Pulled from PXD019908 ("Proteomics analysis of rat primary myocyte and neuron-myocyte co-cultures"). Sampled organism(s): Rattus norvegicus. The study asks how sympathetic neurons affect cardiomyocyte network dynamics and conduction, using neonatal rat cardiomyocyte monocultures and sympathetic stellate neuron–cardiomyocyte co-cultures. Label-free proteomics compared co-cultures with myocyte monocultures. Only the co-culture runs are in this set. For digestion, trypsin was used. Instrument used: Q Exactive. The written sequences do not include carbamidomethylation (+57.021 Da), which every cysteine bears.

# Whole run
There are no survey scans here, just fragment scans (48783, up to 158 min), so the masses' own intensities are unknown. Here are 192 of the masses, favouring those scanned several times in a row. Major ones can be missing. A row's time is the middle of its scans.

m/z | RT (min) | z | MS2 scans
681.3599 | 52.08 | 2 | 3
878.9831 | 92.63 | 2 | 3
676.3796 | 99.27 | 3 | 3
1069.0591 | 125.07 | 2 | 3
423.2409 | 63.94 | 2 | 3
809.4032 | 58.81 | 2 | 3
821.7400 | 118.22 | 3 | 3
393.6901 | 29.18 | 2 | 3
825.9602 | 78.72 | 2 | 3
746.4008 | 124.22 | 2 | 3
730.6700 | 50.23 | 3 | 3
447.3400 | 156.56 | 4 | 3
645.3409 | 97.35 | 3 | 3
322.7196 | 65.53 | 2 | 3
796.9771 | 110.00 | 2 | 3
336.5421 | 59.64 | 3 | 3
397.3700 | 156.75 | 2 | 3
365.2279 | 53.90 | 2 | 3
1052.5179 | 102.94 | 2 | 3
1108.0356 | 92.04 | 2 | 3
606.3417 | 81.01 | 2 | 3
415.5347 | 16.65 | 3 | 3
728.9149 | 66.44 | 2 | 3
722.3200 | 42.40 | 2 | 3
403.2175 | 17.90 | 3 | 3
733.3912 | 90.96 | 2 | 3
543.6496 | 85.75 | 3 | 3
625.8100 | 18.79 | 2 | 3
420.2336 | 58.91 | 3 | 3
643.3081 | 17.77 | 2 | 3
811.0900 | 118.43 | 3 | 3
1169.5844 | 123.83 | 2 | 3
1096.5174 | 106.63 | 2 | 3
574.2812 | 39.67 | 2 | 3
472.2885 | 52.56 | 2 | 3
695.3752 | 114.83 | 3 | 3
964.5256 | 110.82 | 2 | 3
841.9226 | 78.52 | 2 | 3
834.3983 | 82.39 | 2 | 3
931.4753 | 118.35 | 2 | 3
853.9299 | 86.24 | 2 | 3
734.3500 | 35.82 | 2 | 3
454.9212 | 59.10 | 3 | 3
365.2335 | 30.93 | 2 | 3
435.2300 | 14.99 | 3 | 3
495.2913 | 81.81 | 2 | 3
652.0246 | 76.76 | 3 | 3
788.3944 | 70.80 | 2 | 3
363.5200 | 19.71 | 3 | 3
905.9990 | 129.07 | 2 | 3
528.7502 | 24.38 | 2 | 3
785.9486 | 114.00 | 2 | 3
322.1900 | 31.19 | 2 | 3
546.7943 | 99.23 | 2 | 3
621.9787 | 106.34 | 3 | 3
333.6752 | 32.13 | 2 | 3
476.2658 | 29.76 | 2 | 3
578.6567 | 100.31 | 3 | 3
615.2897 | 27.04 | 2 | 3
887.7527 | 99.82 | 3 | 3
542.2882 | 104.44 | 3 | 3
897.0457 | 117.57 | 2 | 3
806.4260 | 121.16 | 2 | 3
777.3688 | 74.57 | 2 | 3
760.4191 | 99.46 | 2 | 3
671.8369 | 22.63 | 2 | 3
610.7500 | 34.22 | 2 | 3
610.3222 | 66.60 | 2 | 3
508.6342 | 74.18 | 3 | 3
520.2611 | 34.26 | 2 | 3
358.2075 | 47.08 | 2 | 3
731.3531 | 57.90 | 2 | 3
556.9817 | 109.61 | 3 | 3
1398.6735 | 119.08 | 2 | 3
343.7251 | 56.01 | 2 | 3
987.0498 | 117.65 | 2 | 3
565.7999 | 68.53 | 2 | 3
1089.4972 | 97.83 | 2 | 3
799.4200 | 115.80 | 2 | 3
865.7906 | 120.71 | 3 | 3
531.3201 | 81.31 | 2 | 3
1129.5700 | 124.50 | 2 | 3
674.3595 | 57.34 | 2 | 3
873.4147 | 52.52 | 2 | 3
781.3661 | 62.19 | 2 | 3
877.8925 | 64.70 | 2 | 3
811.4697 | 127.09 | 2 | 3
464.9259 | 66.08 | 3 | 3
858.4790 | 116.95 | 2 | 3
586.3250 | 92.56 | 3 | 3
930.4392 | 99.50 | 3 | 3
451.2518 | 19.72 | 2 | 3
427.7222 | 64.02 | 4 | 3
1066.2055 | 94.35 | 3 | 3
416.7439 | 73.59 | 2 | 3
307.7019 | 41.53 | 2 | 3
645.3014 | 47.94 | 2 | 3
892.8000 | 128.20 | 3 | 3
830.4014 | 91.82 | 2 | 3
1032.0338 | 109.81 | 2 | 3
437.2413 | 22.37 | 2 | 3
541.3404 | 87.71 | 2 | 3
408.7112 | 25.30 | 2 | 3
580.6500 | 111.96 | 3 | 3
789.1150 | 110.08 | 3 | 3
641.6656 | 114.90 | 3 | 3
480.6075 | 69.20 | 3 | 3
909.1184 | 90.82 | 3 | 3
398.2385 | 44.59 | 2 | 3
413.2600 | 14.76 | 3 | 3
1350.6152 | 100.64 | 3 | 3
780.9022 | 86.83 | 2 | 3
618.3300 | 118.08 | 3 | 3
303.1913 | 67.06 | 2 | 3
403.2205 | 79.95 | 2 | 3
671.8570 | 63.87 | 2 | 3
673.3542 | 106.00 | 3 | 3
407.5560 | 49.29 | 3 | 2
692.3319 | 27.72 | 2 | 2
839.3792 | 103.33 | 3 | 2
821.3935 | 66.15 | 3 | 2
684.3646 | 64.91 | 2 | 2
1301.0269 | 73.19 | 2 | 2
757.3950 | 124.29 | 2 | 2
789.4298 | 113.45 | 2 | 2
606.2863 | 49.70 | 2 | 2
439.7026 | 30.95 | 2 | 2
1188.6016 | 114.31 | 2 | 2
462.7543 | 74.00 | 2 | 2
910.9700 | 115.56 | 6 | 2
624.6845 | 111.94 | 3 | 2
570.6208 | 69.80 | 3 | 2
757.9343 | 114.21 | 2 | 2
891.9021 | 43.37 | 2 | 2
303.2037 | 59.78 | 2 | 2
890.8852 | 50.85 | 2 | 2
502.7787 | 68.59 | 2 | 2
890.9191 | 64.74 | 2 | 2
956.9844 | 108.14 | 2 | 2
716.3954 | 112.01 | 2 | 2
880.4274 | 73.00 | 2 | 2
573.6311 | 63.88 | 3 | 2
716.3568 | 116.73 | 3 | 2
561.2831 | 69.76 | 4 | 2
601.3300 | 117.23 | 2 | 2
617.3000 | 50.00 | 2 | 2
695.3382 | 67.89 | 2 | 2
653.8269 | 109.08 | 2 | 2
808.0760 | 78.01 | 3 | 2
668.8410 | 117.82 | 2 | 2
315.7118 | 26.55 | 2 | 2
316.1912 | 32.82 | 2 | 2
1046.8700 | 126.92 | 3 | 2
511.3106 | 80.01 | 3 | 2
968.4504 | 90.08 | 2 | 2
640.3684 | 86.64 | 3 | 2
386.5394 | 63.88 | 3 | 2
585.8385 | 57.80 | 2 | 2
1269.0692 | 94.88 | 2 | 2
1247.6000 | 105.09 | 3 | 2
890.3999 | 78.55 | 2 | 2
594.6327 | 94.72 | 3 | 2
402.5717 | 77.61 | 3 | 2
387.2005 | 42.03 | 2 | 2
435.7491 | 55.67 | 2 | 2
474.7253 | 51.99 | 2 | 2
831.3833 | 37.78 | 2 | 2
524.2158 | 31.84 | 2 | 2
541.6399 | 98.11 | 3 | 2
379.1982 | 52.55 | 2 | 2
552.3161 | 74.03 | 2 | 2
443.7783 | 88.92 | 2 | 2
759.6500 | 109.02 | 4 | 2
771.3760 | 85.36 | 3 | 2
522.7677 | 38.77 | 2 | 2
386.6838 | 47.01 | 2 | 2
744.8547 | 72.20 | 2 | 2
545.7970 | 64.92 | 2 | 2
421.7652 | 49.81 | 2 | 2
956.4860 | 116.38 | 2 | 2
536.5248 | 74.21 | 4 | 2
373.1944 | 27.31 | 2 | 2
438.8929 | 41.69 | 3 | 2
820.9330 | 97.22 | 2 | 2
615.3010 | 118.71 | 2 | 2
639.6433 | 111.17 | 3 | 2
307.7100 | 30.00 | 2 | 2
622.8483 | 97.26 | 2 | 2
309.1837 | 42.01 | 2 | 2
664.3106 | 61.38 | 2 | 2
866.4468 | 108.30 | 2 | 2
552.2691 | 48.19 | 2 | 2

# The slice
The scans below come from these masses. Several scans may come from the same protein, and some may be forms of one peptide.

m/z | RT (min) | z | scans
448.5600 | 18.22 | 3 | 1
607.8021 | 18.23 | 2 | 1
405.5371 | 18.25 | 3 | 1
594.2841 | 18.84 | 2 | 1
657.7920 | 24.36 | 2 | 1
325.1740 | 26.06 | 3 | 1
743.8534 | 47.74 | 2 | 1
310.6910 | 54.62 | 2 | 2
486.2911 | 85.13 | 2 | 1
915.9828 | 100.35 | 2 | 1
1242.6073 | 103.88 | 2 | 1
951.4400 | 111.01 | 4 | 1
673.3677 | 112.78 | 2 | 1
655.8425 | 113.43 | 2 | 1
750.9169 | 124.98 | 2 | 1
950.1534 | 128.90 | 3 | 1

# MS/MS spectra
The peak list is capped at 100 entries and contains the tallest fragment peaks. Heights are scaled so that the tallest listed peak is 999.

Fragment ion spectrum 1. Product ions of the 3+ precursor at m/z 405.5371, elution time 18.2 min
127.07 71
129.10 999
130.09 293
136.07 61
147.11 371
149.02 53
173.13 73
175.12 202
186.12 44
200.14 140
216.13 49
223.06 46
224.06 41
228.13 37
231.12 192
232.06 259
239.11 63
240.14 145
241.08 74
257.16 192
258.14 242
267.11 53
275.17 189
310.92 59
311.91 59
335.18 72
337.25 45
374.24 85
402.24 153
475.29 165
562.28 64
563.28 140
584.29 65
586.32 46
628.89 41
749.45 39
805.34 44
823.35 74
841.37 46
Best hit: SKHEEETVQK (0.99)
Source protein: Rab3 GTPase-activating protein non-catalytic subunit (Rab3gap2, Q5U1Z0)
Ion assignments:
- y1-H2O, 129.10
- y1-NH3, 130.09
- y1, 147.11
- b2, 216.13
- y2-H2O, 257.16
- y2-NH3, 258.14
- y2, 275.17
- b3-H2O, 335.18
- y3, 374.24
- y4, 475.29
- y5-H2O, 586.32
- b7-H2O, 823.35
- b7, 841.37

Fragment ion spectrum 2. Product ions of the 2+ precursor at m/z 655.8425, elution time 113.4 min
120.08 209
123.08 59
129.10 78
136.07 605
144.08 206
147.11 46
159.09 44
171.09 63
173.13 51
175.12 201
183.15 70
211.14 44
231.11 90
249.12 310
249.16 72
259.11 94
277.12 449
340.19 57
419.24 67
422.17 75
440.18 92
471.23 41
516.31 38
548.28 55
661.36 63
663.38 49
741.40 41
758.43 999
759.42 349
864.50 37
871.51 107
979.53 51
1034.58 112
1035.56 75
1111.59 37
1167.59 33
Best hit: EFYIPLEMLR (0.99)
Source protein: Phosphatidylinositol 4-kinase alpha (Pi4ka, O08662)
Ion assignments:
- imm(F), 120.08
- imm(Y), 136.07
- y1, 175.12
- internal IP-CO, 183.15
- internal IP, 211.14
- a2, 249.12
- b2-H2O, 259.11
- b2, 277.12
- internal PLE, 340.19
- y3, 419.24
- b3-H2O, 422.17
- b3, 440.18
- internal PLEM, 471.23
- y4, 548.28
- y5, 661.36
- y6-NH3, 741.40
- y6, 758.43
- y7, 871.51
- y8, 1034.58

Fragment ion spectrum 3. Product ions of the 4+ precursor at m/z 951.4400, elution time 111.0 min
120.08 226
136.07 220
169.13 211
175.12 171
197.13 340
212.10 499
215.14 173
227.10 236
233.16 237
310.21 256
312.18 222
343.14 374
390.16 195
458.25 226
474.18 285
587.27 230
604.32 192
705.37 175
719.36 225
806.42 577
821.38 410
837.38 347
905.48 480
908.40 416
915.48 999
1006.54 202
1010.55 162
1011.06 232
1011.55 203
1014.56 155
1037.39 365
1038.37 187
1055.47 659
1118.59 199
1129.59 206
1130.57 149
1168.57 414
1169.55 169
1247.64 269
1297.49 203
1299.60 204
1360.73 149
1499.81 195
Best hit: unassigned

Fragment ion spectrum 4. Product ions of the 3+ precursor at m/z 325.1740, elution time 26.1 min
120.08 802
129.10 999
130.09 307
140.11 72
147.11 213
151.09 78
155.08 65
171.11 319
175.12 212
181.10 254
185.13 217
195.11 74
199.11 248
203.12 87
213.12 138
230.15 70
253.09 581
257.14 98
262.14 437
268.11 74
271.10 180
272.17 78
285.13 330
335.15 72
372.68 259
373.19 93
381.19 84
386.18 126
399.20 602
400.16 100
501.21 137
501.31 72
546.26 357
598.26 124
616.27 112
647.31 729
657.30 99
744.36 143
Best hit: KTPTFHDK (0.99)
Source protein: Cytochrome c oxidase subunit 7B, mitochondrial (Cox7b, P80431)
Ion assignments:
- imm(F), 120.08
- y1-H2O, 129.10
- y1-NH3, 130.09
- y1, 147.11
- internal TP-CO, 171.11
- internal TP-H2O, 181.10
- internal TP, 199.11
- b2-NH3, 213.12
- b2, 230.15
- internal HD, 253.09
- internal FH-CO, 257.14
- y2, 262.14
- internal FH, 285.13
- y6 2+, 372.68
- y3-H2O, 381.19
- internal TFH, 386.18
- y3, 399.20
- internal FHD, 400.16
- internal TFHD, 501.21
- y4, 546.26
- internal PTFHD, 598.26
- y5, 647.31
- y6, 744.36

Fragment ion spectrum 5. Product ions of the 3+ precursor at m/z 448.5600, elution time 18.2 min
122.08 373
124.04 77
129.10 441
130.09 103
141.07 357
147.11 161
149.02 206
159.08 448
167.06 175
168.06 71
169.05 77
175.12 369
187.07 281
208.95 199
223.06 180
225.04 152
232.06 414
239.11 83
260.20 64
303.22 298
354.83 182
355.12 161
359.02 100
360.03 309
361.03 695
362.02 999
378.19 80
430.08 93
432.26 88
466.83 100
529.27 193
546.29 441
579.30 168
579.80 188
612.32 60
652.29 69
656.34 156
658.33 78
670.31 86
Best hit: GEERPTQNEKR (0.99)
Source protein: Heterogeneous nuclear ribonucleoprotein M (Hnrnpm, Q62826)
Ion assignments:
- a2, 159.08
- y1, 175.12
- b2, 187.07
- y2, 303.22
- y3, 432.26
- y4-NH3, 529.27
- y4, 546.29
- y9 2+, 579.30
- y9 2+ iso1, 579.80
- b6-H2O, 652.29
- y5-H2O, 656.34
- b6, 670.31

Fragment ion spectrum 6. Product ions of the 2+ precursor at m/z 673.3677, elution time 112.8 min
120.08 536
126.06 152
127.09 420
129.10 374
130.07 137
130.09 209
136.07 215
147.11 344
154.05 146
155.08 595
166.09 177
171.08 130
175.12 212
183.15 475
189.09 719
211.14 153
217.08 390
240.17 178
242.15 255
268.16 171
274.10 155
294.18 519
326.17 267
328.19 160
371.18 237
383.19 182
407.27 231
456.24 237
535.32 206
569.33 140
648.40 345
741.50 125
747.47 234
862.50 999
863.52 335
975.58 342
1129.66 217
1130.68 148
Best hit: SEGPIDVLQIFK (0.99)
Source protein: Poly [ADP-ribose] polymerase (Parp4, A0A096MK99)
Ion assignments:
- imm(F), 120.08
- internal GP-CO, 127.09
- y1-H2O, 129.10
- y1-NH3, 130.09
- y1, 147.11
- internal GP, 155.08
- internal PI-CO, 183.15
- a2, 189.09
- internal PI, 211.14
- b2, 217.08
- internal LQ, 242.15
- internal GPI, 268.16
- b3, 274.10
- y2, 294.18
- internal PID, 326.17
- internal IDV, 328.19
- internal GPID, 383.19
- y3, 407.27
- internal DVLQ, 456.24
- y4, 535.32
- y5, 648.40
- y6, 747.47
- y7, 862.50
- y8, 975.58
- y10, 1129.66

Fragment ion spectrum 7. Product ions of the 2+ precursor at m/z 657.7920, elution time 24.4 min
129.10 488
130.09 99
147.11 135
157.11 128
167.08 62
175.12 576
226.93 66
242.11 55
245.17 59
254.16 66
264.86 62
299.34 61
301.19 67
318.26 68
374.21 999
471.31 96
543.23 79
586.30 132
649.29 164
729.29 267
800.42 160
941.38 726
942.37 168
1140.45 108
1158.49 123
Best hit: RPECGEPDAQR (0.99)
Source protein: Nuclear pore complex protein Nup85 (Nup85, Q4QQS8)
Ion assignments:
- y1-H2O, 157.11
- y1, 175.12
- b2, 254.16
- y3, 374.21
- b4, 543.23
- y5, 586.30
- precursor-NH3 2+, 649.29
- b6, 729.29
- b8, 941.38
- y10, 1158.49

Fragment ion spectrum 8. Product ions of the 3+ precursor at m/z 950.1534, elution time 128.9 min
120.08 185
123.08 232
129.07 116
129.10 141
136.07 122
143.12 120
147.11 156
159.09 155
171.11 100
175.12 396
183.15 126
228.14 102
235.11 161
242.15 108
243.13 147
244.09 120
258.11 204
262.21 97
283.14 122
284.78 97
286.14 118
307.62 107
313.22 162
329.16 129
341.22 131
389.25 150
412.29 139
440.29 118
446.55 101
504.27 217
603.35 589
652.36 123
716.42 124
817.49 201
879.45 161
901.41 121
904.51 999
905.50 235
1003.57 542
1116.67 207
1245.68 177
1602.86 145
Best hit: GLGLVYDLGSEQDQQELVSTLVDTLR (0.99)
Source protein: Ecm29 proteasome adaptor and scaffold (Ecpas, A0A8I6A123)
Ion assignments:
- imm(Y), 136.07
- a2, 143.12
- b2, 171.11
- y1, 175.12
- b3, 228.14
- internal EL, 243.13
- internal QD, 244.09
- internal EQ, 258.11
- internal DLG, 286.14
- a4, 313.22
- b4, 341.22
- y3, 389.25
- a5, 412.29
- b5, 440.29
- y4, 504.27
- b6, 603.35
- y6, 716.42
- y7, 817.49
- y8, 904.51
- y9, 1003.57
- y10, 1116.67

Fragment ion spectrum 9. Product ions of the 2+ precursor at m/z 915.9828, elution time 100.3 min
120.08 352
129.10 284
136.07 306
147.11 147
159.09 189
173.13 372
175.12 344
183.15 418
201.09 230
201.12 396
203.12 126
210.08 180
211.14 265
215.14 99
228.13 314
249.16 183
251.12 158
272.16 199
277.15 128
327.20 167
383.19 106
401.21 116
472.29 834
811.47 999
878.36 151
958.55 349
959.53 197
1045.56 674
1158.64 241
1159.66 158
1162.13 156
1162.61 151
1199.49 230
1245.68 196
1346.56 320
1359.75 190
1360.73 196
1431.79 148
Best hit: SLAEANSLSFPLEPLSR (0.99)
Source protein: Similar to 5730405I09Rik protein (Predicted), isoform CRA_b (RGD1565969_predicted, A6KPN3)
Ion assignments:
- imm(F), 120.08
- a2, 173.13
- y1, 175.12
- internal PL-CO, 183.15
- internal AE, 201.09
- b2, 201.12
- internal PL, 211.14
- b3, 272.16
- b4-H2O, 383.19
- b4, 401.21
- y4, 472.29
- y7, 811.47
- y8, 958.55
- y9, 1045.56
- y10, 1158.64
- y11, 1245.68
- y12, 1359.75

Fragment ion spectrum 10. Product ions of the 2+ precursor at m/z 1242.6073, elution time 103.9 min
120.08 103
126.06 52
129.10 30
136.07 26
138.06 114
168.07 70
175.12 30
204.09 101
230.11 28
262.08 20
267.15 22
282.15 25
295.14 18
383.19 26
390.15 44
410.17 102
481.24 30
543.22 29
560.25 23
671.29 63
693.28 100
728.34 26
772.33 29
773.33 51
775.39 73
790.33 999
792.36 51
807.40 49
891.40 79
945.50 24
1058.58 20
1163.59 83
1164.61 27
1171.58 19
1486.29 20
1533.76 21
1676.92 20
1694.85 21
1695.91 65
Best hit: FFDVQLGIKDPSVFTPPSTCQT (0.90)
Source protein: Mammalian ependymin-related protein 1 (Epdr1, Q5XII0)
Ion assignments:
- imm(F), 120.08
- y2-H2O, 230.11
- internal TC, 262.08
- a2, 267.15
- internal PPS, 282.15
- b2, 295.14
- y3-H2O, 390.15
- b3, 410.17
- internal PPSTC, 543.22
- internal PPSTCQ, 671.29
- y6, 693.28
- y7-H2O, 772.33
- y7-NH3, 773.33
- y7, 790.33
- b7, 807.40
- y8, 891.40
- b15, 1694.85

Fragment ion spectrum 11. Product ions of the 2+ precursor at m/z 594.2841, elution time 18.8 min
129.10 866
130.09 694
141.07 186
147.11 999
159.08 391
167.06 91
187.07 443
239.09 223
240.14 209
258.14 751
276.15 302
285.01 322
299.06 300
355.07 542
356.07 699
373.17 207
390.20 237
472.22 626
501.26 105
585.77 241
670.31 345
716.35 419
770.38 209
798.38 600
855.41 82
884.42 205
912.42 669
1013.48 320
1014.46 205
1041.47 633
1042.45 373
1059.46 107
Against scan 5, this peptide measures about 156.10 Da lighter. Recurring here: scan 5's b2 and b6. Shifted by that mass, divided by the ion's charge: that scan's y2 to 147.11 (y1 here), y3 to 276.15 (y2 here), y4 to 390.20 (y3 here), y9 2+ to 501.26 (y8 2+ here).
Best hit: GEERPTQNEK (0.99)
Source protein: Heterogeneous nuclear ribonucleoprotein M (Hnrnpm, Q62826)
Ion assignments:
- y1-H2O, 129.10
- y1-NH3, 130.09
- y1, 147.11
- a2, 159.08
- b2, 187.07
- y2-H2O, 258.14
- y2, 276.15
- y3-NH3, 373.17
- y3, 390.20
- b4, 472.22
- y8 2+, 501.26
- precursor-NH3 2+, 585.77
- b6, 670.31
- y6, 716.35
- a7, 770.38
- b7, 798.38
- a8, 884.42
- b8, 912.42
- b9, 1041.47

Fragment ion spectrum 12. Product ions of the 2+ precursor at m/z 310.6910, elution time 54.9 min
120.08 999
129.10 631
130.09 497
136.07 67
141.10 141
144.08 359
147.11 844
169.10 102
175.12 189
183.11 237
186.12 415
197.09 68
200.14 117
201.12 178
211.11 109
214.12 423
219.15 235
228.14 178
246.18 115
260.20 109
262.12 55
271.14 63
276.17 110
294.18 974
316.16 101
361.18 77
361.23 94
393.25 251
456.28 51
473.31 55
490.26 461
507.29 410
Best hit: none found

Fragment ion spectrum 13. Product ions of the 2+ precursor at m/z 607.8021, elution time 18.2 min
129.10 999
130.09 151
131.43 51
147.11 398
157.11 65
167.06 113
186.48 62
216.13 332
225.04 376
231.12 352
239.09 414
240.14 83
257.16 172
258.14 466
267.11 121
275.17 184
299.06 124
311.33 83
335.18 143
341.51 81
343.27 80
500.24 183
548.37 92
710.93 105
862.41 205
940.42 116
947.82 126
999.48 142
Same neutral mass as scan 1, at another charge and at about the same time. The peaks in common include that scan's b2, y1 and y2.
Best hit: SKHEEETVQK (0.90)
Source protein: Rab3 GTPase-activating protein non-catalytic subunit (Rab3gap2, Q5U1Z0)
Ion assignments:
- y1-H2O, 129.10
- y1-NH3, 130.09
- y1, 147.11
- b2, 216.13
- y2-H2O, 257.16
- y2-NH3, 258.14
- y2, 275.17
- b3-H2O, 335.18
- y8 2+, 500.24
- y7, 862.41
- b8, 940.42

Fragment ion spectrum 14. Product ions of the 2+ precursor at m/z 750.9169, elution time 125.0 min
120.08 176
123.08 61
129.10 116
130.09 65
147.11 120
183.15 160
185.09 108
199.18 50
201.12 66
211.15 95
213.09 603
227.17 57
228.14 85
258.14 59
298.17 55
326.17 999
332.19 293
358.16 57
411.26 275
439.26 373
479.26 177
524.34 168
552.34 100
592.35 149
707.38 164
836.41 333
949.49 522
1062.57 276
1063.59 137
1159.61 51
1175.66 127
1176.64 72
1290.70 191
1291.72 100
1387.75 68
Best hit: LPDLLLEDLFGQK (0.99)
Source protein: Lysosomal acid lipase/cholesteryl ester hydrolase (Lipa, Q64194)
Ion assignments:
- imm(F), 120.08
- y1-H2O, 129.10
- y1-NH3, 130.09
- y1, 147.11
- a2, 183.15
- internal PD-CO, 185.09
- internal LL-CO, 199.18
- b2, 211.15
- internal PD, 213.09
- internal LL, 227.17
- y2-NH3, 258.14
- a3, 298.17
- b3, 326.17
- y3, 332.19
- internal LED, 358.16
- b4, 439.26
- y4, 479.26
- a5, 524.34
- b5, 552.34
- y5, 592.35
- y6, 707.38
- y7, 836.41
- y8, 949.49
- y9, 1062.57
- y10, 1175.66
- y11, 1290.70
- y12, 1387.75

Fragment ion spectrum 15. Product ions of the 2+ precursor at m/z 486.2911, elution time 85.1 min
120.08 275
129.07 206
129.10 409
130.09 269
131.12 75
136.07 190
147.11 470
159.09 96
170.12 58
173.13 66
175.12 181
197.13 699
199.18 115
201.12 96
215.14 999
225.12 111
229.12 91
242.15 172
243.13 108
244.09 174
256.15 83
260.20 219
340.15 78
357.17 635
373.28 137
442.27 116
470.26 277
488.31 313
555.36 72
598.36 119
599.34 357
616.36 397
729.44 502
Best hit: EILQDLIK (0.99)
Source protein: Ecm29 proteasome adaptor and scaffold (Ecpas, A0A8I6A123)
Ion assignments:
- y1-H2O, 129.10
- y1-NH3, 130.09
- y1, 147.11
- internal DL-CO, 201.12
- a2, 215.14
- b2-H2O, 225.12
- internal DL, 229.12
- internal LQ, 242.15
- b2, 243.13
- internal QD, 244.09
- y2, 260.20
- internal LQD, 357.17
- y3, 373.28
- internal ILQD, 470.26
- y4, 488.31
- y5-H2O, 598.36
- y5-NH3, 599.34
- y5, 616.36
- y6, 729.44

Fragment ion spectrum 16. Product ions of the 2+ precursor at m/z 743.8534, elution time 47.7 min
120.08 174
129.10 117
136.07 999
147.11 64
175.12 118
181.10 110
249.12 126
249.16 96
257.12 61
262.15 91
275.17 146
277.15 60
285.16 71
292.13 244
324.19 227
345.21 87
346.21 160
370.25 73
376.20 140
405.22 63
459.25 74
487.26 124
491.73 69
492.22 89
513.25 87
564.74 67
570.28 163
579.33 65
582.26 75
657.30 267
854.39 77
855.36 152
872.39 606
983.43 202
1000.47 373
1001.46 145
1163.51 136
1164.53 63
Best hit: [Gln->pyro-Glu]-QVLYQQSSGHNSR (0.99)
Source protein: Mammalian ependymin-related protein 1 (Epdr1, Q5XII0)
Ion assignments:
- imm(Y), 136.07
- y1, 175.12
- internal LY-CO, 249.16
- internal QQ, 257.12
- y2, 262.15
- internal LY, 277.15
- internal YQ, 292.13
- b3, 324.19
- y3, 376.20
- internal LYQ, 405.22
- b4, 487.26
- y9-H2O 2+, 491.73
- y9-NH3 2+, 492.22
- y4, 513.25
- y5, 570.28
- y10 2+, 582.26
- y6, 657.30
- y8-H2O, 854.39
- y8-NH3, 855.36
- y8, 872.39
- y9-NH3, 983.43
- y9, 1000.47
- y10, 1163.51

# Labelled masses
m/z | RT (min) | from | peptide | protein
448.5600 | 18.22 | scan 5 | GEERPTQNEKR | Hnrnpm
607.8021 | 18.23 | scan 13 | SKHEEETVQK | Rab3gap2
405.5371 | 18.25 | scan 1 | SKHEEETVQK | Rab3gap2
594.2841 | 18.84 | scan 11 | GEERPTQNEK | Hnrnpm
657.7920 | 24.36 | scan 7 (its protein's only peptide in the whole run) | RPECGEPDAQR | Nup85 (rests on one peptide)
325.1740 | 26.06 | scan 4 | KTPTFHDK | Cox7b
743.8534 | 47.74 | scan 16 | [Gln->pyro-Glu]-QVLYQQSSGHNSR | Epdr1
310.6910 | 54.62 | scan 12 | not assigned | -
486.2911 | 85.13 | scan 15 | EILQDLIK | Ecpas
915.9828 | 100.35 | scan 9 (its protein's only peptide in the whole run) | SLAEANSLSFPLEPLSR | Similar to 5730405I09Rik protein (Predicted), isoform CRA_b (A6KPN3) (rests on one peptide)
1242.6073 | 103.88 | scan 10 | FFDVQLGIKDPSVFTPPSTCQT | Epdr1
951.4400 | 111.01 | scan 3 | not assigned | -
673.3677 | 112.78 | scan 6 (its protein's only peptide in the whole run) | SEGPIDVLQIFK | Parp4 (rests on one peptide)
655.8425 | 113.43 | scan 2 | EFYIPLEMLR | Pi4ka
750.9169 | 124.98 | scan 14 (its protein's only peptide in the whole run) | LPDLLLEDLFGQK | Lipa (rests on one peptide)
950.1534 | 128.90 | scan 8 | GLGLVYDLGSEQDQQELVSTLVDTLR | Ecpas

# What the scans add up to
- Scans 5 and 11: 2 peptides of Heterogeneous nuclear ribonucleoprotein M (Hnrnpm, Q62826). These scans cover residues 38-48 of its 690 residues.
- Scans 8 and 15: 2 peptides of Ecm29 proteasome adaptor and scaffold (Ecpas, A0A8I6A123). These scans cover residues 1047-1072 and 1201-1208 of its 1884 residues.
- Scans 10 and 16: 2 peptides of Mammalian ependymin-related protein 1 (Epdr1, Q5XII0). These scans cover residues 52-64 and 191-212 of its 224 residues.